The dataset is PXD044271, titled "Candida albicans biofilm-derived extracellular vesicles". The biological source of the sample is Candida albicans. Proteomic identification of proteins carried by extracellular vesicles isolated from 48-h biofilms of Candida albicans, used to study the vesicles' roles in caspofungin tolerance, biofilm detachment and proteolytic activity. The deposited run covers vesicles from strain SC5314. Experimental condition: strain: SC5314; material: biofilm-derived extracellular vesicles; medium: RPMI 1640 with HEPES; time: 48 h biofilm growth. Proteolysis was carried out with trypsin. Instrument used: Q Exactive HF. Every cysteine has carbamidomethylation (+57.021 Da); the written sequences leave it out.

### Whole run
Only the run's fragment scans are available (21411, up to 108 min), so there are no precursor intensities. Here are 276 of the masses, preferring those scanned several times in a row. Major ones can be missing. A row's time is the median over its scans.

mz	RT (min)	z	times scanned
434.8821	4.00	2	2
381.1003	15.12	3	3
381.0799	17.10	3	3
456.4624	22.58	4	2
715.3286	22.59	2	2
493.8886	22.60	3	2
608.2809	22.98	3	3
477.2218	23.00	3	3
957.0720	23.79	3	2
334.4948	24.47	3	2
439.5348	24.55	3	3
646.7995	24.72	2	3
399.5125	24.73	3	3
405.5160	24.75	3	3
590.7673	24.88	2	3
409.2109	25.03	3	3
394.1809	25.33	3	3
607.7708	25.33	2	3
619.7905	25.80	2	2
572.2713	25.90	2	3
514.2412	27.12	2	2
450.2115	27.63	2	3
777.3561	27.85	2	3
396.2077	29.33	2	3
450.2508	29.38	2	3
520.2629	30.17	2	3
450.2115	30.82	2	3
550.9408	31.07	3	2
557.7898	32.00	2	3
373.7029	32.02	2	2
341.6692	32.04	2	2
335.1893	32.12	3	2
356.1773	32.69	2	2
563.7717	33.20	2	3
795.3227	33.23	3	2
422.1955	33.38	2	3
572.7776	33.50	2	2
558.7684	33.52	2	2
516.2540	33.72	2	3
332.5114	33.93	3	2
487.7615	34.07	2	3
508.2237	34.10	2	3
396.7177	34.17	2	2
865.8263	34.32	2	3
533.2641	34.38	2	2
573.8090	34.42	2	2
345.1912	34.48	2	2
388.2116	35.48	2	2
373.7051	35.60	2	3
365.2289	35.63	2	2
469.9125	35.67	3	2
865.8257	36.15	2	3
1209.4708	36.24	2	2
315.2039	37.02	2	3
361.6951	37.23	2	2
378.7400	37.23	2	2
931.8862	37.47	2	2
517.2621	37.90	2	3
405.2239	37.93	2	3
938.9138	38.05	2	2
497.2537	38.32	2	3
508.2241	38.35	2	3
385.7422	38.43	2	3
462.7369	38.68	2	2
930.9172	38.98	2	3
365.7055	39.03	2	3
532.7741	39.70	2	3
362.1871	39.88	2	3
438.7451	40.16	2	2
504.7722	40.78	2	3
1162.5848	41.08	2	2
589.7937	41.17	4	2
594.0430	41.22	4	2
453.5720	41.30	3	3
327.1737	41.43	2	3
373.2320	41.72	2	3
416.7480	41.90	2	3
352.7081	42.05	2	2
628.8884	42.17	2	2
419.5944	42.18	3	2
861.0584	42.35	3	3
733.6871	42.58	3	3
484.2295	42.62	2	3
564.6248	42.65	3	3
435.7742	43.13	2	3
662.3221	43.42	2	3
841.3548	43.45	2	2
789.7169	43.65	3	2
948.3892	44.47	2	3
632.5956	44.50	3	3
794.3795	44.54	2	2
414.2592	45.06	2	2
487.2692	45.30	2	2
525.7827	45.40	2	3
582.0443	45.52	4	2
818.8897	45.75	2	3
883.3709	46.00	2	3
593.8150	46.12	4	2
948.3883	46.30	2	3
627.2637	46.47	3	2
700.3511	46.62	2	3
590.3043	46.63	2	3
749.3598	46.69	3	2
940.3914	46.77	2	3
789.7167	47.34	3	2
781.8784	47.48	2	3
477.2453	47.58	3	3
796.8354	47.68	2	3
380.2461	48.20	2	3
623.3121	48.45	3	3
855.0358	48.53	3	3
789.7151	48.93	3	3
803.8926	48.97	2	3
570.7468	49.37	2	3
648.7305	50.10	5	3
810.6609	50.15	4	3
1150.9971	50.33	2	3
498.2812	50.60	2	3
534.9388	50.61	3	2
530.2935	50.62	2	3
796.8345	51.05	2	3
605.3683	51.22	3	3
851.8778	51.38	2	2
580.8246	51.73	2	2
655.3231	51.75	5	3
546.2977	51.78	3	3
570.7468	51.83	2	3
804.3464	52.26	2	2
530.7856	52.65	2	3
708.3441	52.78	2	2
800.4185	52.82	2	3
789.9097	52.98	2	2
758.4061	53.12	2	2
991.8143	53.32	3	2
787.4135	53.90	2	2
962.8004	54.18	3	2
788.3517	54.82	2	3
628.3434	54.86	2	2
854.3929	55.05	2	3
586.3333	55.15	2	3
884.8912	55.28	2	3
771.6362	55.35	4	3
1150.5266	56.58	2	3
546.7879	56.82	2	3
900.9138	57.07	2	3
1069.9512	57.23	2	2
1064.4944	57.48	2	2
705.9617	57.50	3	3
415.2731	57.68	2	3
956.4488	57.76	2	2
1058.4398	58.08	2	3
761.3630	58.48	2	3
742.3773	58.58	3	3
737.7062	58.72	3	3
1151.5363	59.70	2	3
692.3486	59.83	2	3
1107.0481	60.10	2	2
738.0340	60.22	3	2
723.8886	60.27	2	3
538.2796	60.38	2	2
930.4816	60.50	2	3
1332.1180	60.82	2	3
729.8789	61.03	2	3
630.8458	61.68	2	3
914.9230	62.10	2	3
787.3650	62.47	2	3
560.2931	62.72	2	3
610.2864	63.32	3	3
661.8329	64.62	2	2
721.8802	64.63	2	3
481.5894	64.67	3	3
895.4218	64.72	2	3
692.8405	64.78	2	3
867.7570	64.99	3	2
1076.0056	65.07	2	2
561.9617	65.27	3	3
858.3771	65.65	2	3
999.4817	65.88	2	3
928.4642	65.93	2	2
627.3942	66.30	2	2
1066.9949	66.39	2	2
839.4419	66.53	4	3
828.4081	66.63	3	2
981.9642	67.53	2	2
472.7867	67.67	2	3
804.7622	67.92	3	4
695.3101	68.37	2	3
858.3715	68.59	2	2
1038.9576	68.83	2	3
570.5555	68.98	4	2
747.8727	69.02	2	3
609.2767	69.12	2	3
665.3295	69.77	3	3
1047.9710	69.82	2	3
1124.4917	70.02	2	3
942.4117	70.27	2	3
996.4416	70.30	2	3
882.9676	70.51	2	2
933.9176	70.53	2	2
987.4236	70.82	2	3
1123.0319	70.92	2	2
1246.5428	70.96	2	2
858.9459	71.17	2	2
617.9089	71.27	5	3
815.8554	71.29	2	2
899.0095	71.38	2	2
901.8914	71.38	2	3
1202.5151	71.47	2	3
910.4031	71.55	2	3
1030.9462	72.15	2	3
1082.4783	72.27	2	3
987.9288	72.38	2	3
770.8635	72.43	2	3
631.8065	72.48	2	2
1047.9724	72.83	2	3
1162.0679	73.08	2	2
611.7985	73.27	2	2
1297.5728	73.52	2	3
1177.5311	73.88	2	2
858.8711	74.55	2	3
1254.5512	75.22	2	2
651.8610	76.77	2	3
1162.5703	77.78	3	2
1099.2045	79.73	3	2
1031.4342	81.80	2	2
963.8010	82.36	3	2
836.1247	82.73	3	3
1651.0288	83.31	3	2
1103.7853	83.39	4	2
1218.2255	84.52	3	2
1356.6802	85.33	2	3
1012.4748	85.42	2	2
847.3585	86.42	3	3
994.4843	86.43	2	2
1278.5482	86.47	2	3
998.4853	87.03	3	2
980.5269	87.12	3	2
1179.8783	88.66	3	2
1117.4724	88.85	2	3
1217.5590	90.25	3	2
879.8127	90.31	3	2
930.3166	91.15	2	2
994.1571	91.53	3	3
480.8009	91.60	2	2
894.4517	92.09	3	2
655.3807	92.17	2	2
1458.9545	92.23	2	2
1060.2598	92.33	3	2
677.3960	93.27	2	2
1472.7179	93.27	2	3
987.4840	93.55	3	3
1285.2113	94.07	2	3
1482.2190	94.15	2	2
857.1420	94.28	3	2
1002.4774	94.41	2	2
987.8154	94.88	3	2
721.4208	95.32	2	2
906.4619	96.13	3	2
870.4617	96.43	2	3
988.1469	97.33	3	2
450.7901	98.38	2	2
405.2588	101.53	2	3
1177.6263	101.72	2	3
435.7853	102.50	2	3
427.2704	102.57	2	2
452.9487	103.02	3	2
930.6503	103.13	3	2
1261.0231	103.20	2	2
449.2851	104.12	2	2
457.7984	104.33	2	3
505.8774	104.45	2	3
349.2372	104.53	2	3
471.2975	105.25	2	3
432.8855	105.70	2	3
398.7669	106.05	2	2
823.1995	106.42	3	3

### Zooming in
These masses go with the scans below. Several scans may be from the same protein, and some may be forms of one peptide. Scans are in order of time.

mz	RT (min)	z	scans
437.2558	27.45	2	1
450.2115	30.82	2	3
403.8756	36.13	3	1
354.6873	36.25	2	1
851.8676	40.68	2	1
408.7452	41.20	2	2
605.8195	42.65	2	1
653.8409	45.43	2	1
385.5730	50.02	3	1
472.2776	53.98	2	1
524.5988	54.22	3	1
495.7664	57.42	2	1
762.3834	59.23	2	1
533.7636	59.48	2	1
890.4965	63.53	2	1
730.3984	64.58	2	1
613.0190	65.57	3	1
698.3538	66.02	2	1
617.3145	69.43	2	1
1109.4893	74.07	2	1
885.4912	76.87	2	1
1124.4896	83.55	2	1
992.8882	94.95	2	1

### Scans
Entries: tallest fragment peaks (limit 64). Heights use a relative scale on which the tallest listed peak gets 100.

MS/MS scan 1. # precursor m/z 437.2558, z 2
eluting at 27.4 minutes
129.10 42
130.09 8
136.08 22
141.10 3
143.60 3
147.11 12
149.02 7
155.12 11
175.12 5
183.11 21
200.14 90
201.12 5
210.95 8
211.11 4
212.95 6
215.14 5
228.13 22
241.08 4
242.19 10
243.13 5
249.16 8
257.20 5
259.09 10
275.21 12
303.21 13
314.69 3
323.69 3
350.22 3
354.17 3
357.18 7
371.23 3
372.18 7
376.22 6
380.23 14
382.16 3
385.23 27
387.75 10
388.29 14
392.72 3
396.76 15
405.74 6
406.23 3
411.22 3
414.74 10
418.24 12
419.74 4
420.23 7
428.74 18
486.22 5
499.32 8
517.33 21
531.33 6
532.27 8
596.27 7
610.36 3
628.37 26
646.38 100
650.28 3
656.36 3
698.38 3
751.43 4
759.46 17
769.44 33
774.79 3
Ranking:
#1 NLEEIKK (0.99)
Protein: Proteasome subunit alpha type (PRE5, A0A1D8PRH6)
Peak assignments:
- 147.11: y1+
- 275.21: y2+
- 388.29: y3+
- 517.33: y4+
- 646.38: y5+
- 323.69: y5++
- 759.46: y6+
- 380.23: y6++
- 228.13: b2+
- 357.18: b3+
- 486.22: b4+
- 129.10: y1-H2O+
- 130.09: y1-NH3+
- 257.20: y2-H2O+
- 499.32: y4-H2O+
- 628.37: y5-H2O+
- 314.69: y5-H2O++
- 371.23: y6-H2O++
- 211.11: b2-NH3+
- 200.14: a2+
- 428.74: parent-NH3++
- 215.14: int LE-CO
- 241.08: int EE-H2O
- 242.19: int IK
- 243.13: int LE
- 259.09: int EE
- 354.17: int LEE-H2O
- 372.18: int LEE

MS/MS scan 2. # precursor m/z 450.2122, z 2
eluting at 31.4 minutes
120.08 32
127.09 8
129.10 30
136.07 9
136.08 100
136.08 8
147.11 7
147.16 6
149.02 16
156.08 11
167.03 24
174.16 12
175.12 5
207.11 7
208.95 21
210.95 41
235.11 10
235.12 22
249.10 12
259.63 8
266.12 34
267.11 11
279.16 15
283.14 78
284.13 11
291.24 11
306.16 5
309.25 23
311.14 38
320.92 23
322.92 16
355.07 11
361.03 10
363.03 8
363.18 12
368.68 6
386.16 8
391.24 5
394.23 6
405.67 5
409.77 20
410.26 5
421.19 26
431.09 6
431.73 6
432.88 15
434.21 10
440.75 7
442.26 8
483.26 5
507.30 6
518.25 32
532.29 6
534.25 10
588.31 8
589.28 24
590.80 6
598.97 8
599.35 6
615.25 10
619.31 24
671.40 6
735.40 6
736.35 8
Ranking: unknown

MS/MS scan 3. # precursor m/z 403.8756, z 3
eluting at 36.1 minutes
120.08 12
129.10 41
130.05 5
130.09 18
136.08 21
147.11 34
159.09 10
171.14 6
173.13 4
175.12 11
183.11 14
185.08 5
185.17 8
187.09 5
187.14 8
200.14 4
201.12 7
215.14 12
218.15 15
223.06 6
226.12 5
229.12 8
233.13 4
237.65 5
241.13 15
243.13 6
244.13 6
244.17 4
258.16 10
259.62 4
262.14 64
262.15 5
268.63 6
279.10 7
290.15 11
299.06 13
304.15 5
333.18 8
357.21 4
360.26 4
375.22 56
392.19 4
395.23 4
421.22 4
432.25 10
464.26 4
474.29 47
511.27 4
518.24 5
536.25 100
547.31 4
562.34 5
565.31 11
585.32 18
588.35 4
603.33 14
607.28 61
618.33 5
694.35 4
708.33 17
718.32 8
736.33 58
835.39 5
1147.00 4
Ranking:
#1 TRYDAEVLDK (0.99)
Protein: Large ribosomal subunit protein uL5 (RPL11, A0A1D8PHW1)
Peak assignments:
- 147.11: y1+
- 262.14: y2+
- 375.22: y3+
- 474.29: y4+
- 237.65: y4++
- 603.33: y5+
- 258.16: b2+
- 421.22: b3+
- 536.25: b4+
- 268.63: b4++
- 607.28: b5+
- 304.15: b5++
- 736.33: b6+
- 835.39: b7+
- 129.10: y1-H2O+
- 130.09: y1-NH3+
- 244.13: y2-H2O+
- 357.21: y3-H2O+
- 585.32: y5-H2O+
- 241.13: b2-NH3+
- 518.24: b4-H2O+
- 259.62: b4-H2O++
- 718.32: b6-H2O+
- 708.33: a6+
- 201.12: int EV-CO
- 229.12: int EV
- 279.10: int YD
- 136.08: immonium Y

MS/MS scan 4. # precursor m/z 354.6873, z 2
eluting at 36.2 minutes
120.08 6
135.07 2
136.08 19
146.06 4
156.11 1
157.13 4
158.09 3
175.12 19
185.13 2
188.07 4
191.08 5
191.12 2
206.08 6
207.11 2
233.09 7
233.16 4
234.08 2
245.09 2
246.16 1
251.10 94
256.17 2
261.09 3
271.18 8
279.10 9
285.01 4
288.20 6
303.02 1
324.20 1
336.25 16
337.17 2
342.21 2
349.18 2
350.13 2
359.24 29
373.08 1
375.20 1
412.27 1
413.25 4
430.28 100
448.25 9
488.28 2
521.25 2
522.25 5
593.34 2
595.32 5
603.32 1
Ranking: unidentified

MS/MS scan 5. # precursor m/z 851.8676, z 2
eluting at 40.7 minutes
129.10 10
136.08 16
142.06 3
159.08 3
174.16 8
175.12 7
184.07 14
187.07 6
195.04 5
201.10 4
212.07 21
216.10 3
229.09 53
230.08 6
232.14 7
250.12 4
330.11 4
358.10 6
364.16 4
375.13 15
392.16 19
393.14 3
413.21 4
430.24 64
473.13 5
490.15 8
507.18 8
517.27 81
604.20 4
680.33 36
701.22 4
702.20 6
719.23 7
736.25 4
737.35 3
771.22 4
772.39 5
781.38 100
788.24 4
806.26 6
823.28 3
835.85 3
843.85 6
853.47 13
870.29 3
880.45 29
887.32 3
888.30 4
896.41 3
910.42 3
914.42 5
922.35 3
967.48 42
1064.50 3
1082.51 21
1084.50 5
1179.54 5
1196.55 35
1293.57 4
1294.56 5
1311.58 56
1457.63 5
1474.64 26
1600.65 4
Ranking:
#1 NNYDNDSVTYSPTGR (0.99)
Protein: Proteasome subunit alpha type (PRE5, A0A1D8PRH6)
Peak assignments:
- 175.12: y1+
- 232.14: y2+
- 430.24: y4+
- 517.27: y5+
- 680.33: y6+
- 781.38: y7+
- 880.45: y8+
- 967.48: y9+
- 1082.51: y10+
- 1196.55: y11+
- 1311.58: y12+
- 1474.64: y13+
- 229.09: b2+
- 392.16: b3+
- 507.18: b4+
- 736.25: b6+
- 823.28: b7+
- 922.35: b8+
- 413.21: y4-NH3+
- 1064.50: y10-H2O+
- 1179.54: y11-NH3+
- 1293.57: y12-H2O+
- 1294.56: y12-NH3+
- 1457.63: y13-NH3+
- 212.07: b2-NH3+
- 375.13: b3-NH3+
- 490.15: b4-NH3+
- 604.20: b5-NH3+
- 719.23: b6-NH3+
- 806.26: b7-NH3+
- 201.10: a2+
- 364.16: a3+
- 159.08: int TG
- 230.08: int DN
- 393.14: int NYD
- 136.08: immonium Y

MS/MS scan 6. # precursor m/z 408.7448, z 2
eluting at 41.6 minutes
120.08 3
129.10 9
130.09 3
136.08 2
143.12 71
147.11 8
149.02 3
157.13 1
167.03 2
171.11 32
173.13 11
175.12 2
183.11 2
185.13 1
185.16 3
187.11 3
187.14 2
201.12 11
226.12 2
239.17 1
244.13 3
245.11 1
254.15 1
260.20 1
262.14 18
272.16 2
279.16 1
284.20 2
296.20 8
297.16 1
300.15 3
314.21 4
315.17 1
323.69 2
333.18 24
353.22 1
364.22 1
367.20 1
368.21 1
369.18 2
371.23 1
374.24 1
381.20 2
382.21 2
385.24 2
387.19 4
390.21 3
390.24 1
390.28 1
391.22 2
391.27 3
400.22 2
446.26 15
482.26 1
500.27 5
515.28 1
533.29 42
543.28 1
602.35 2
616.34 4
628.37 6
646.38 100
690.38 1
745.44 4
Ranking:
#1 AVLSIADK (0.99)
Protein: Proteasome subunit alpha type (PRE5, A0A1D8PRH6)
Peak assignments:
- 147.11: y1+
- 262.14: y2+
- 333.18: y3+
- 446.26: y4+
- 533.29: y5+
- 646.38: y6+
- 323.69: y6++
- 745.44: y7+
- 171.11: b2+
- 284.20: b3+
- 371.23: b4+
- 129.10: y1-H2O+
- 130.09: y1-NH3+
- 244.13: y2-H2O+
- 245.11: y2-NH3+
- 315.17: y3-H2O+
- 515.28: y5-H2O+
- 628.37: y6-H2O+
- 364.22: y7-H2O++
- 353.22: b4-H2O+
- 143.12: a2+
- 157.13: int IA-CO
- 173.13: int LS-CO
- 183.11: int LS-H2O
- 185.13: int IA
- 201.12: int LS
- 254.15: int SIA-H2O
- 272.16: int SIA
- 296.20: int LSI-H2O
- 300.15: int IAD
- 314.21: int LSI
- 385.24: int LSIA
- 387.19: int SIAD

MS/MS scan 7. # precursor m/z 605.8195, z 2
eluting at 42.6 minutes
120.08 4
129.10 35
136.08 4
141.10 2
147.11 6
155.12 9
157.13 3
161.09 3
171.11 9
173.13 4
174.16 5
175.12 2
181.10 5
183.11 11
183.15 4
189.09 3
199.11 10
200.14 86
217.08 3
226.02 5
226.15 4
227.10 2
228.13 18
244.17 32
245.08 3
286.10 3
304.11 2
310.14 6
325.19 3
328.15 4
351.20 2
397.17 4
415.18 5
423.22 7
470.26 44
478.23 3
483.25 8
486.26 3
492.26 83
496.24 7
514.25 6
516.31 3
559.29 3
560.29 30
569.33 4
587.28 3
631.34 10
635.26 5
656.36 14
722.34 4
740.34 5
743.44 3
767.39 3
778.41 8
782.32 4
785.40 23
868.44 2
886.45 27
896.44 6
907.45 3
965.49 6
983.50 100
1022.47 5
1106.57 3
Ranking:
#1 NLPTESVPEPK (0.99)
Protein: Large ribosomal subunit protein eL20 (RPL20B, A0A1D8PLC9)
Peak assignments:
- 147.11: y1+
- 244.17: y2+
- 470.26: y4+
- 569.33: y5+
- 656.36: y6+
- 785.40: y7+
- 886.45: y8+
- 983.50: y9+
- 492.26: y9++
- 228.13: b2+
- 325.19: b3+
- 129.10: y1-H2O+
- 226.15: y2-H2O+
- 767.39: y7-H2O+
- 868.44: y8-H2O+
- 965.49: y9-H2O+
- 483.25: y9-H2O++
- 200.14: a2+
- 171.11: int PT-CO
- 181.10: int PT-H2O
- 189.09: int ES-CO
- 199.11: int PT
- 217.08: int ES
- 227.10: int PE
- 310.14: int PTE-H2O
- 328.15: int PTE
- 415.18: int PTES
- 423.22: int VPEP
- 514.25: int PTESV

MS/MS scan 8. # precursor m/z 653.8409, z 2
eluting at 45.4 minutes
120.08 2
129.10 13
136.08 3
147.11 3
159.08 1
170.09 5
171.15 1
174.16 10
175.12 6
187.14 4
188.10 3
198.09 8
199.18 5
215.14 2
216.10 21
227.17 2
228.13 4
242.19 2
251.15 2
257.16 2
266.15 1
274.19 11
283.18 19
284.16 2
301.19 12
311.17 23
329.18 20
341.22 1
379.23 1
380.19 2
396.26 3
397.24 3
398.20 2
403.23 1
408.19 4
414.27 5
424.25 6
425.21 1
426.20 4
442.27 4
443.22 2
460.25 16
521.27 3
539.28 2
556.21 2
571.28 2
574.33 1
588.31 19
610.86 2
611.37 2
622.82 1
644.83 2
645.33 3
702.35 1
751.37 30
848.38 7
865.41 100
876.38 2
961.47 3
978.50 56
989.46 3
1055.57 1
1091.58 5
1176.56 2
Ranking:
#1 GGTLINYQGEVR (0.99)
Protein: UTP--glucose-1-phosphate uridylyltransferase (UGP1, Q59KI0)
Peak assignments:
- 175.12: y1+
- 274.19: y2+
- 403.23: y3+
- 460.25: y4+
- 588.31: y5+
- 751.37: y6+
- 865.41: y7+
- 978.50: y8+
- 1091.58: y9+
- 216.10: b3+
- 329.18: b4+
- 442.27: b5+
- 257.16: y2-NH3+
- 443.22: y4-NH3+
- 571.28: y5-NH3+
- 848.38: y7-NH3+
- 961.47: y8-NH3+
- 198.09: b3-H2O+
- 311.17: b4-H2O+
- 424.25: b5-H2O+
- 539.28: b6-NH3+
- 702.35: b7-NH3+
- 188.10: a3+
- 301.19: a4+
- 414.27: a5+
- 644.83: parent-H2O++
- 159.08: int GT
- 187.14: int TL-CO
- 199.18: int LI-CO
- 215.14: int TL
- 227.17: int LI
- 228.13: int IN
- 341.22: int LIN
- 136.08: immonium Y
- 645.33: parent-H2O++ M+1

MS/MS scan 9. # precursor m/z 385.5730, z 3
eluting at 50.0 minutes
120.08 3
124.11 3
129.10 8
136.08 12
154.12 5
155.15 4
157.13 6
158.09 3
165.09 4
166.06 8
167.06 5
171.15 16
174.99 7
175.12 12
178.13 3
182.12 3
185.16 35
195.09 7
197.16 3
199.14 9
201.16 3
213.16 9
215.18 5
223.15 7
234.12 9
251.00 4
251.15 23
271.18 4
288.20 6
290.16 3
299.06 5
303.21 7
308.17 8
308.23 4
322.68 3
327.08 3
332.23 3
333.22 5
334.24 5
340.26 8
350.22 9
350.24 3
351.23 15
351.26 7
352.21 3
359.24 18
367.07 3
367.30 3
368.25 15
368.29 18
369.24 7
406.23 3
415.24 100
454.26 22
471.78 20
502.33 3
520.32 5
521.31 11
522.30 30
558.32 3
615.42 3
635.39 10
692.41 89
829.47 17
Ranking:
#1 LVLHGLYALR (0.99)
Protein: Proteasome subunit alpha type (PRE5, A0A1D8PRH6)
Peak assignments:
- 175.12: y1+
- 288.20: y2+
- 359.24: y3+
- 522.30: y4+
- 635.39: y5+
- 692.41: y6+
- 829.47: y7+
- 415.24: y7++
- 471.78: y8++
- 521.31: y9++
- 213.16: b2+
- 520.32: b5+
- 158.09: y1-NH3+
- 271.18: y2-NH3+
- 308.23: b3-H2O+
- 185.16: a2+
- 195.09: int HG
- 223.15: int LH-CO
- 251.15: int LH
- 308.17: int LHG
- 350.22: int VLH
- 136.08: immonium Y

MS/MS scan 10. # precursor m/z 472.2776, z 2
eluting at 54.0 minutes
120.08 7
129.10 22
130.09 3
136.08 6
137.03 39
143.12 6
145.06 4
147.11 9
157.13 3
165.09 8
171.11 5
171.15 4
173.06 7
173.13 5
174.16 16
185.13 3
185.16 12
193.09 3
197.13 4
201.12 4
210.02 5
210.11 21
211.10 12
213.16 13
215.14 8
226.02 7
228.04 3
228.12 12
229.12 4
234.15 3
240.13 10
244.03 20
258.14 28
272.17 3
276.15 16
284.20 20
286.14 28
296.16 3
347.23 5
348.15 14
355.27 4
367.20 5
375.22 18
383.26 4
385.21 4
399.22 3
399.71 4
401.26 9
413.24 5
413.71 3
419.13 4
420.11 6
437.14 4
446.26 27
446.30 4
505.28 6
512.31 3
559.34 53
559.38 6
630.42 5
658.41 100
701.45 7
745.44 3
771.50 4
Ranking:
#1 DGIVLAVEK (0.99)
Protein: Proteasome subunit alpha type (PRE10, A0A1D8PQW1)
Peak assignments:
- 147.11: y1+
- 276.15: y2+
- 375.22: y3+
- 446.26: y4+
- 559.34: y5+
- 658.41: y6+
- 771.50: y7+
- 173.06: b2+
- 286.14: b3+
- 385.21: b4+
- 129.10: y1-H2O+
- 130.09: y1-NH3+
- 367.20: b4-H2O+
- 145.06: a2+
- 258.14: a3+
- 143.12: int GI-CO
- 157.13: int LA-CO
- 171.11: int GI
- 185.13: int LA
- 185.16: int IV-CO
- 201.12: int VE-CO
- 213.16: int IV
- 229.12: int VE
- 284.20: int VLA
- 383.26: int GIVL
- 413.24: int LAVE

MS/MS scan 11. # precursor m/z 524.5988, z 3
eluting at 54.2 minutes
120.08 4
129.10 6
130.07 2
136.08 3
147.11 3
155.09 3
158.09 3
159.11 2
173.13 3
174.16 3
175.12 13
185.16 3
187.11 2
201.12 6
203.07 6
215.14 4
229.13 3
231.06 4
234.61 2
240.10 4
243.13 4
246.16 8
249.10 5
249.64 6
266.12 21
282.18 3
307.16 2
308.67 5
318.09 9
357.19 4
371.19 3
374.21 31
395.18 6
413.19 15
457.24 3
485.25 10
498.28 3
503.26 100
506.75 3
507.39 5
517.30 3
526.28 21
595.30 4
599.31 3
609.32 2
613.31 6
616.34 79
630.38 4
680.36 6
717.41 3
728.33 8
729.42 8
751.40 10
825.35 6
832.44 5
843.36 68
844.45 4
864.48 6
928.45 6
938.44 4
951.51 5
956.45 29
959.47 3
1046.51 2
Ranking:
#1 HQFISDDLLEQAR (0.99)
Protein: Proteasome subunit alpha type (PRE10, A0A1D8PQW1)
Peak assignments:
- 175.12: y1+
- 246.16: y2+
- 374.21: y3+
- 503.26: y4+
- 616.34: y5+
- 308.67: y5++
- 729.42: y6+
- 844.45: y7+
- 959.47: y8+
- 1046.51: y9+
- 266.12: b2+
- 413.19: b3+
- 526.28: b4+
- 613.31: b5+
- 307.16: b5++
- 728.33: b6+
- 843.36: b7+
- 956.45: b8+
- 158.09: y1-NH3+
- 229.13: y2-NH3+
- 357.19: y3-NH3+
- 485.25: y4-H2O+
- 599.31: y5-NH3+
- 249.10: b2-NH3+
- 395.18: b3-H2O+
- 595.30: b5-H2O+
- 825.35: b7-H2O+
- 938.44: b8-H2O+
- 498.28: a4+
- 928.45: a8+
- 173.13: int IS-CO
- 201.12: int IS
- 203.07: int SD
- 215.14: int LE-CO
- 231.06: int DD
- 243.13: int LE
- 318.09: int SDD
- 371.19: int LEQ
- 120.08: immonium F

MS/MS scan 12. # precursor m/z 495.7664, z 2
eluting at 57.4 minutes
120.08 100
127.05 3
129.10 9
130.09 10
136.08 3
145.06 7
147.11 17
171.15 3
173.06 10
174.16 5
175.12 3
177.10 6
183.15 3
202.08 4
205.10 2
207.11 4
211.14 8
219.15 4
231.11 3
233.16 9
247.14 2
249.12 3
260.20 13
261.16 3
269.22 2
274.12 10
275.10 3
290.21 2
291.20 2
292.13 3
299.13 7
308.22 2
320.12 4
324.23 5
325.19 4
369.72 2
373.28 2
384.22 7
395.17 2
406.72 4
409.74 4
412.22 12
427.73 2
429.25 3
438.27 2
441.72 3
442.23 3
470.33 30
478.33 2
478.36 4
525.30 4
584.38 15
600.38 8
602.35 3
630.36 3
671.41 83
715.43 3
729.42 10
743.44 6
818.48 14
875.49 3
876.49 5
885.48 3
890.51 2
Ranking:
#1 DGFSNPLIK (0.99)
Protein: UTP--glucose-1-phosphate uridylyltransferase (UGP1, Q59KI0)
Peak assignments:
- 147.11: y1+
- 260.20: y2+
- 373.28: y3+
- 470.33: y4+
- 584.38: y5+
- 671.41: y6+
- 818.48: y7+
- 409.74: y7++
- 875.49: y8+
- 173.06: b2+
- 320.12: b3+
- 129.10: y1-H2O+
- 130.09: y1-NH3+
- 429.25: y8-H2O++
- 145.06: a2+
- 292.13: a3+
- 177.10: int GF-CO
- 183.15: int PL-CO
- 202.08: int SN
- 205.10: int GF
- 211.14: int PL
- 299.13: int SNP
- 324.23: int PLI
- 325.19: int NPL
- 412.22: int SNPL
- 438.27: int NPLI
- 120.08: immonium F

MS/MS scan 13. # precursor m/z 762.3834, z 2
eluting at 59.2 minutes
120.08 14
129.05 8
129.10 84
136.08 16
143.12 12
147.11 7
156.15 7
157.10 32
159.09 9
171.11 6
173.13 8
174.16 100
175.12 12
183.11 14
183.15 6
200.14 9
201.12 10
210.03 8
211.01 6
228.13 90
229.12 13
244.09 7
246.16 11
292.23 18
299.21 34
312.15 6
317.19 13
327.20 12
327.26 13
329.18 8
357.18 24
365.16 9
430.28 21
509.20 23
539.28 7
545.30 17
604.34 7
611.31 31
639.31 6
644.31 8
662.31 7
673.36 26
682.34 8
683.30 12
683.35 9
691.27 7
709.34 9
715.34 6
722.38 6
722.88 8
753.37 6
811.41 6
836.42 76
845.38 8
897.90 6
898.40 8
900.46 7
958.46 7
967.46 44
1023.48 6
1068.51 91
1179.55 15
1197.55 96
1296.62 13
Ranking:
#1 VGAVETMYQDLAAR (0.99)
Protein: Large ribosomal subunit protein eL20 (RPL20B, A0A1D8PLC9)
Peak assignments:
- 175.12: y1+
- 246.16: y2+
- 317.19: y3+
- 430.28: y4+
- 545.30: y5+
- 673.36: y6+
- 836.42: y7+
- 967.46: y8+
- 1068.51: y9+
- 1197.55: y10+
- 1296.62: y11+
- 157.10: b2+
- 228.13: b3+
- 327.20: b4+
- 1179.55: y10-H2O+
- 539.28: b6-H2O+
- 129.10: a2+
- 200.14: a3+
- 299.21: a4+
- 753.37: parent-H2O++
- 143.12: int AV-CO
- 171.11: int AV
- 201.12: int VE-CO
- 229.12: int VE
- 244.09: int QD
- 357.18: int QDL
- 136.08: immonium Y

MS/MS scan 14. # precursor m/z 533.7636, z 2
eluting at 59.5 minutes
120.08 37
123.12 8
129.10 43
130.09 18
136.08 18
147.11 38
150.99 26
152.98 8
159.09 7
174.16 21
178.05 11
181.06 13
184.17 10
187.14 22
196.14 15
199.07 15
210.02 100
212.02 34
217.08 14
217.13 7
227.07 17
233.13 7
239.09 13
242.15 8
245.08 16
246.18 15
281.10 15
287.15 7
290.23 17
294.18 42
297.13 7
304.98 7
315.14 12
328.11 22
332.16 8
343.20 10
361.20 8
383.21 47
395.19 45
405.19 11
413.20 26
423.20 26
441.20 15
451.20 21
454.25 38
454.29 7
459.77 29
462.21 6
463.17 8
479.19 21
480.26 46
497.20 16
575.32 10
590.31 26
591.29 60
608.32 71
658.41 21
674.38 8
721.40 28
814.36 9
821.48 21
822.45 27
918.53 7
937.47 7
Ranking:
#1 EDTIQWFK (0.99)
Protein: Large ribosomal subunit protein uL5 (RPL11, A0A1D8PHW1)
Peak assignments:
- 147.11: y1+
- 294.18: y2+
- 480.26: y3+
- 608.32: y4+
- 721.40: y5+
- 361.20: y5++
- 822.45: y6+
- 937.47: y7+
- 245.08: b2+
- 129.10: y1-H2O+
- 130.09: y1-NH3+
- 590.31: y4-H2O+
- 591.29: y4-NH3+
- 227.07: b2-H2O+
- 328.11: b3-H2O+
- 441.20: b4-H2O+
- 217.08: a2+
- 343.20: int TIQ
- 462.21: int QWF
- 120.08: immonium F
- 159.09: immonium W

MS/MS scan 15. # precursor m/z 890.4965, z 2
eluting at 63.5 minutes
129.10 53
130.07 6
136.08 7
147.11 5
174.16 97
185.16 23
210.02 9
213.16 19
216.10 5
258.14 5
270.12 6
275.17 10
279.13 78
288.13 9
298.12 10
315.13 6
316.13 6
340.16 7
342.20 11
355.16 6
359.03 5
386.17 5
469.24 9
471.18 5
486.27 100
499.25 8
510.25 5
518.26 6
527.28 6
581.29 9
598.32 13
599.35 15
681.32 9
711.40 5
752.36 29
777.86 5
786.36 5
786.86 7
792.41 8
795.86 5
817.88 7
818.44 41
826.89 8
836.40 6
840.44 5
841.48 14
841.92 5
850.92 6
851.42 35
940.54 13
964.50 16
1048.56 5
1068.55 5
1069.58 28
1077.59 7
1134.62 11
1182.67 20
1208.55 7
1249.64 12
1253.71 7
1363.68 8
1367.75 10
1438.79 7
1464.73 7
Ranking:
#1 LVEANAIEVEIIPNQK (0.99)
Protein: UTP--glucose-1-phosphate uridylyltransferase (UGP1, Q59KI0)
Peak assignments:
- 147.11: y1+
- 275.17: y2+
- 486.27: y4+
- 599.35: y5+
- 841.48: y7+
- 940.54: y8+
- 1069.58: y9+
- 1182.67: y10+
- 1253.71: y11+
- 1367.75: y12+
- 1438.79: y13+
- 213.16: b2+
- 342.20: b3+
- 527.28: b5+
- 598.32: b6+
- 711.40: b7+
- 840.44: b8+
- 1068.55: b10+
- 129.10: y1-H2O+
- 258.14: y2-NH3+
- 469.24: y4-NH3+
- 510.25: b5-NH3+
- 581.29: b6-NH3+
- 185.16: a2+
- 315.13: int EAN
- 340.16: int PNQ
- 386.17: int EANA

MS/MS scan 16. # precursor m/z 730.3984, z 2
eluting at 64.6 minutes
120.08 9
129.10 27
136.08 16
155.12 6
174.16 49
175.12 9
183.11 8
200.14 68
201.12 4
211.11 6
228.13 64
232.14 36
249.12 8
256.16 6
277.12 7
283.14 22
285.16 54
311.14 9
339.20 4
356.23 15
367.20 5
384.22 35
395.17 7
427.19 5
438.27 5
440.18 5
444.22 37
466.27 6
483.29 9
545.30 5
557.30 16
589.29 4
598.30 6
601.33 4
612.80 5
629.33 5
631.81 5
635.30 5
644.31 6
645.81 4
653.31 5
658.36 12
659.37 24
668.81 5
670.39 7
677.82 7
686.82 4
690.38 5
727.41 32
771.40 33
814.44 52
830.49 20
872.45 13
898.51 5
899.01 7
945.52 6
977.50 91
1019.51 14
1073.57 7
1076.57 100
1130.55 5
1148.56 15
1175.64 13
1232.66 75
Ranking:
#1 NIGVVYSGLLPDGR (0.99)
Protein: Proteasome subunit alpha type (PRE10, A0A1D8PQW1)
Peak assignments:
- 175.12: y1+
- 232.14: y2+
- 444.22: y4+
- 557.30: y5+
- 670.39: y6+
- 727.41: y7+
- 814.44: y8+
- 977.50: y9+
- 1076.57: y10+
- 1175.64: y11+
- 1232.66: y12+
- 228.13: b2+
- 285.16: b3+
- 384.22: b4+
- 483.29: b5+
- 427.19: y4-NH3+
- 211.11: b2-NH3+
- 367.20: b4-NH3+
- 466.27: b5-NH3+
- 629.33: b6-NH3+
- 200.14: a2+
- 356.23: a4+
- 256.16: int GVV
- 136.08: immonium Y
Likely also present: YFEFTPEGIAER, 2+, precursor 729.85. Ions: b2+ 311.14, b3+ 440.18, y5+ 545.30, y7+ 771.40, y8+ 872.45, y9+ 1019.51, y10+ 1148.56

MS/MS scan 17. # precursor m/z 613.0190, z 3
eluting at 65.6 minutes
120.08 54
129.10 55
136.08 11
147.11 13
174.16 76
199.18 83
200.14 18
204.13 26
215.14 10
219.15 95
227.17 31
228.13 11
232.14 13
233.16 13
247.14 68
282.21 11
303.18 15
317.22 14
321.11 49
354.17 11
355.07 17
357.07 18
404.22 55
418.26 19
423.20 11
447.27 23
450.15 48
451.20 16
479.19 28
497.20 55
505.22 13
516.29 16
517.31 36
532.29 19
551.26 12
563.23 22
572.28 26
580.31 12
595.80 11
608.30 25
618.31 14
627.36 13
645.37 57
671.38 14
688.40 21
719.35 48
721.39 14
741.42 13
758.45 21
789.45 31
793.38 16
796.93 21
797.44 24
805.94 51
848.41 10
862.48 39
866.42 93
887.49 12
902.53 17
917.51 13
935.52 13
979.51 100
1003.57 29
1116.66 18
Ranking:
#1 ILELDHLTITGNVTIGK (0.99)
Protein: UTP--glucose-1-phosphate uridylyltransferase (UGP1, Q59KI0)
Peak assignments:
- 147.11: y1+
- 204.13: y2+
- 317.22: y3+
- 418.26: y4+
- 688.40: y7+
- 789.45: y8+
- 902.53: y9+
- 1003.57: y10+
- 1116.66: y11+
- 627.36: y12++
- 741.42: y14++
- 805.94: y15++
- 862.48: y16++
- 227.17: b2+
- 721.39: b6+
- 935.52: b8+
- 129.10: y1-H2O+
- 796.93: y15-H2O++
- 917.51: b8-H2O+
- 199.18: a2+
- 797.44: y15-H2O++ M+1
Likely also present: FVIFTLNDEK, 2+, precursor 613.33. Ions: b2+ 247.14, y4+ 505.22, y5+ 618.31, y6+ 719.35, y7+ 866.42, y8+ 979.51

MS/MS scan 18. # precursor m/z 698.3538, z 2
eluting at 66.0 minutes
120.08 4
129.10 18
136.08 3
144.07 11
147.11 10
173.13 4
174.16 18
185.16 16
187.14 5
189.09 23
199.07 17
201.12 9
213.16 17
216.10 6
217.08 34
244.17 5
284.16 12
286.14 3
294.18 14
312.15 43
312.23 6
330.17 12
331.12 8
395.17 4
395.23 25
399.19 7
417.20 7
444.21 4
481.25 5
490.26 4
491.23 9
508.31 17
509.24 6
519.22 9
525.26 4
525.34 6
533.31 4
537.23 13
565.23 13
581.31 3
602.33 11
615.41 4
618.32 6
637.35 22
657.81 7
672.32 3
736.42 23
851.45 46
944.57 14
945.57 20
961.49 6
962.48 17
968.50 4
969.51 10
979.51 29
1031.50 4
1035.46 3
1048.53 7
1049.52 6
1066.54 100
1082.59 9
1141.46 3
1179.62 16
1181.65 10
Ranking:
#1 DTLSQDVELTFK (0.99)
Protein: Proteasome subunit alpha type (PRE5, A0A1D8PRH6)
Peak assignments:
- 147.11: y1+
- 294.18: y2+
- 395.23: y3+
- 508.31: y4+
- 637.35: y5+
- 736.42: y6+
- 851.45: y7+
- 979.51: y8+
- 490.26: y8++
- 1066.54: y9+
- 1179.62: y10+
- 217.08: b2+
- 330.17: b3+
- 417.20: b4+
- 129.10: y1-H2O+
- 961.49: y8-H2O+
- 962.48: y8-NH3+
- 481.25: y8-H2O++
- 1048.53: y9-H2O+
- 1049.52: y9-NH3+
- 525.26: y9-NH3++
- 581.31: y10-H2O++
- 199.07: b2-H2O+
- 312.15: b3-H2O+
- 399.19: b4-H2O+
- 189.09: a2+
- 173.13: int LS-CO
- 201.12: int LS
- 216.10: int SQ
- 331.12: int SQD
- 444.21: int LSQD
- 120.08: immonium F

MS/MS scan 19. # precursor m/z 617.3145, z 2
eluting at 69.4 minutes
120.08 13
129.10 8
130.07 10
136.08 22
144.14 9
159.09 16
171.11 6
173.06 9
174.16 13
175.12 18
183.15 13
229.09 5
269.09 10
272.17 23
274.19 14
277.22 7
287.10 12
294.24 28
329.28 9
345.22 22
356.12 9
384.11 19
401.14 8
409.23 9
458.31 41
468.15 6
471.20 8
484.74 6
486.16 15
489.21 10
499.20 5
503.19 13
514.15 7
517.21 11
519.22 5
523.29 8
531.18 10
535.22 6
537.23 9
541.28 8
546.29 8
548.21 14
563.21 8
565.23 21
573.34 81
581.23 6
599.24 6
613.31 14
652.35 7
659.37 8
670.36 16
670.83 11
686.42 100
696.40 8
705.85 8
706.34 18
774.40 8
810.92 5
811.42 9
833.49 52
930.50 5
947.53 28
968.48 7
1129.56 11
Ranking:
#1 DGNNFLDLAVR (0.99)
Protein: UTP--glucose-1-phosphate uridylyltransferase (UGP1, Q59KI0)
Peak assignments:
- 175.12: y1+
- 274.19: y2+
- 345.22: y3+
- 458.31: y4+
- 573.34: y5+
- 686.42: y6+
- 833.49: y7+
- 947.53: y8+
- 173.06: b2+
- 287.10: b3+
- 401.14: b4+
- 548.21: b5+
- 930.50: y8-NH3+
- 269.09: b3-H2O+
- 384.11: b4-NH3+
- 531.18: b5-NH3+
- 171.11: int AV
- 229.09: int NN
- 120.08: immonium F

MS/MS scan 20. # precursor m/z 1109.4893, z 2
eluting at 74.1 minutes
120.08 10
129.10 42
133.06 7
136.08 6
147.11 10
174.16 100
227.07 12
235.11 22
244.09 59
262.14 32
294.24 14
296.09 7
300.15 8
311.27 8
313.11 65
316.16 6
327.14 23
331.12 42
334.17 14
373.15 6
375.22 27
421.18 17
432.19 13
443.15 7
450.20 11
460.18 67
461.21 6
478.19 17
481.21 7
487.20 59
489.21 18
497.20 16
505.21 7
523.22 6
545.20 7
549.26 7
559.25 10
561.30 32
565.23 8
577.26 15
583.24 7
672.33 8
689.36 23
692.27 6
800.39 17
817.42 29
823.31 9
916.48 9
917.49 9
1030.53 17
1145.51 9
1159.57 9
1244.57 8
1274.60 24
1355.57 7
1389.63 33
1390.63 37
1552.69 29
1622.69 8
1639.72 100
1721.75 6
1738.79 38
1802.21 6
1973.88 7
Ranking:
#1 DQSFVSYDDENVQQWLDK picked at isotope +2 (0.90)
Protein: Proteasome subunit alpha type (PRE5, A0A1D8PRH6)
Peak assignments:
- 147.11: y1+
- 262.14: y2+
- 375.22: y3+
- 561.30: y4+
- 689.36: y5+
- 817.42: y6+
- 916.48: y7+
- 1030.53: y8+
- 1159.57: y9+
- 1274.60: y10+
- 1389.63: y11+
- 1552.69: y12+
- 1639.72: y13+
- 1738.79: y14+
- 244.09: b2+
- 331.12: b3+
- 478.19: b4+
- 577.26: b5+
- 129.10: y1-H2O+
- 672.33: y5-NH3+
- 800.39: y6-NH3+
- 1622.69: y13-NH3+
- 1721.75: y14-NH3+
- 227.07: b2-NH3+
- 313.11: b3-H2O+
- 460.18: b4-H2O+
- 559.25: b5-H2O+
- 450.20: a4+
- 549.26: a5+
- 235.11: int SF
- 316.16: int SFV-H2O
- 334.17: int SFV
- 120.08: immonium F
- 136.08: immonium Y
- 917.49: y7+ M+1
- 1390.63: y11+ M+1

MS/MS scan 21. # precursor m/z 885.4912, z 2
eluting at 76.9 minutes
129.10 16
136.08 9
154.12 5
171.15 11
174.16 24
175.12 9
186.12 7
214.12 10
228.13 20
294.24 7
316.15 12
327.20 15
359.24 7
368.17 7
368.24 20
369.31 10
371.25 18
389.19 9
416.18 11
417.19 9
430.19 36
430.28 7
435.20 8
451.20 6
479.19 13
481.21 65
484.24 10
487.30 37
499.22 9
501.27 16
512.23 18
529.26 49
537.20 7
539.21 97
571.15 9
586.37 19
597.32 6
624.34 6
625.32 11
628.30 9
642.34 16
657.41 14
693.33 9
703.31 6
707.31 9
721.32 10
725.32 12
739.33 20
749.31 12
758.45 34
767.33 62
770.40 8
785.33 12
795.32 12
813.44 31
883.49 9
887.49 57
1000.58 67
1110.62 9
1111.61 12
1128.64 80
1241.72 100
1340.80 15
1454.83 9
Ranking:
#1 SDINVLQLETAVGAAIR (0.99)
Protein: UTP--glucose-1-phosphate uridylyltransferase (UGP1, Q59KI0)
Peak assignments:
- 175.12: y1+
- 359.24: y3+
- 430.28: y4+
- 487.30: y5+
- 586.37: y6+
- 657.41: y7+
- 758.45: y8+
- 887.49: y9+
- 1000.58: y10+
- 1128.64: y11+
- 1241.72: y12+
- 1340.80: y13+
- 1454.83: y14+
- 316.15: b3+
- 430.19: b4+
- 529.26: b5+
- 642.34: b6+
- 770.40: b7+
- 883.49: b8+
- 1110.62: y11-H2O+
- 1111.61: y11-NH3+
- 512.23: b5-NH3+
- 624.34: b6-H2O+
- 625.32: b6-NH3+
- 501.27: a5+
- 186.12: int NV-CO
- 214.12: int NV
- 228.13: int IN
- 327.20: int INV

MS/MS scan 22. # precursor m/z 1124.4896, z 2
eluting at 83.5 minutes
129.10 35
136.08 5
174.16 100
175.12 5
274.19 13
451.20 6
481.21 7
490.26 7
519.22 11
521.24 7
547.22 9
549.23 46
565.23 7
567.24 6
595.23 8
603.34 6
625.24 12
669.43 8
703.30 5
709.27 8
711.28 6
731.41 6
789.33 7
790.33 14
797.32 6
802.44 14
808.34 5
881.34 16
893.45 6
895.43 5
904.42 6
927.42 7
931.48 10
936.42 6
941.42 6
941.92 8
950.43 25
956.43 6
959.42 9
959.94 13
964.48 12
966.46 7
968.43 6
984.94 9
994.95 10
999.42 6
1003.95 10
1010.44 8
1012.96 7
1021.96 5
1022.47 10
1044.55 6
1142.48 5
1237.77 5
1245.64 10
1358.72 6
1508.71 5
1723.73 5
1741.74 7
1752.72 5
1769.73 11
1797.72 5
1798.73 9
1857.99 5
Ranking: unassigned

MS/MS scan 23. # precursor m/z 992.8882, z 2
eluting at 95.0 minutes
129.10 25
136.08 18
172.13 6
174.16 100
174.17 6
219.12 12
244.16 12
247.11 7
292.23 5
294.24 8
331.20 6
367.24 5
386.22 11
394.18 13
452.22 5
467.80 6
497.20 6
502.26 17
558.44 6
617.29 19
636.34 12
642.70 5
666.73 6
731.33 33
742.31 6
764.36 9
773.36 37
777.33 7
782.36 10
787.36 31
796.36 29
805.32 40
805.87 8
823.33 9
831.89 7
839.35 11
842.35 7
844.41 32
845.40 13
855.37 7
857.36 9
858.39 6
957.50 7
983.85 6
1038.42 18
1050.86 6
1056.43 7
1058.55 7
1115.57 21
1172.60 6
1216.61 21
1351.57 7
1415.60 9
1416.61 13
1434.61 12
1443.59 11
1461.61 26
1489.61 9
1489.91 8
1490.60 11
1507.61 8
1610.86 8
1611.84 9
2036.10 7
Ranking: unknown

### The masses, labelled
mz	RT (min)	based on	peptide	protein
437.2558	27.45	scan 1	NLEEIKK	PRE5
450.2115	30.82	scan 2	no label	-
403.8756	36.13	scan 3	TRYDAEVLDK	RPL11
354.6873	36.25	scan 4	no label	-
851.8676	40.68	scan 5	NNYDNDSVTYSPTGR	PRE5
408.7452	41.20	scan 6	AVLSIADK	PRE5
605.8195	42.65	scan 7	NLPTESVPEPK	RPL20B
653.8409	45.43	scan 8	GGTLINYQGEVR	UGP1
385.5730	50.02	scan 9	LVLHGLYALR	PRE5
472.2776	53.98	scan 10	DGIVLAVEK	PRE10
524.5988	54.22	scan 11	HQFISDDLLEQAR	PRE10
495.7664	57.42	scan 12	DGFSNPLIK	UGP1
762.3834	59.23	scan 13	VGAVETMYQDLAAR	RPL20B
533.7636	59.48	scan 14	EDTIQWFK	RPL11
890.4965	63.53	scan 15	LVEANAIEVEIIPNQK	UGP1
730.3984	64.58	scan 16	NIGVVYSGLLPDGR	PRE10
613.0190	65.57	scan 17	ILELDHLTITGNVTIGK	UGP1
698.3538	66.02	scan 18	DTLSQDVELTFK	PRE5
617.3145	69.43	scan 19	DGNNFLDLAVR	UGP1
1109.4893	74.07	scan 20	DQSFVSYDDENVQQWLDK picked at isotope +2	PRE5
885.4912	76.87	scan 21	SDINVLQLETAVGAAIR	UGP1
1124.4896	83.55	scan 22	no label	-
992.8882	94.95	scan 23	no label	-

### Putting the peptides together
- Scans 1, 5, 6, 9, 18 and 20: 6 peptides of Proteasome subunit alpha type (PRE5, A0A1D8PRH6). These scans cover residues 4-18, 108-115, 175-181, 188-209 and 219-236 of its 283 residues.
- Scans 3 and 14: 2 peptides of Large ribosomal subunit protein uL5 (RPL11, A0A1D8PHW1). These scans cover residues 157-174 of its 174 residues.
- Scans 7 and 13: 2 peptides of Large ribosomal subunit protein eL20 (RPL20B, A0A1D8PLC9). These scans cover residues 13-23 and 100-113 of its 172 residues.
- Scans 8, 12, 15, 17, 19 and 21: 6 peptides of UTP--glucose-1-phosphate uridylyltransferase (UGP1, Q59KI0). These scans cover residues 130-140, 281-292, 331-346, 353-369, 415-423 and 444-460 of its 500 residues.
- Scans 10, 11 and 16: 3 peptides of Proteasome subunit alpha type (PRE10, A0A1D8PQW1). These scans cover residues 44-52, 73-86 and 227-239 of its 266 residues.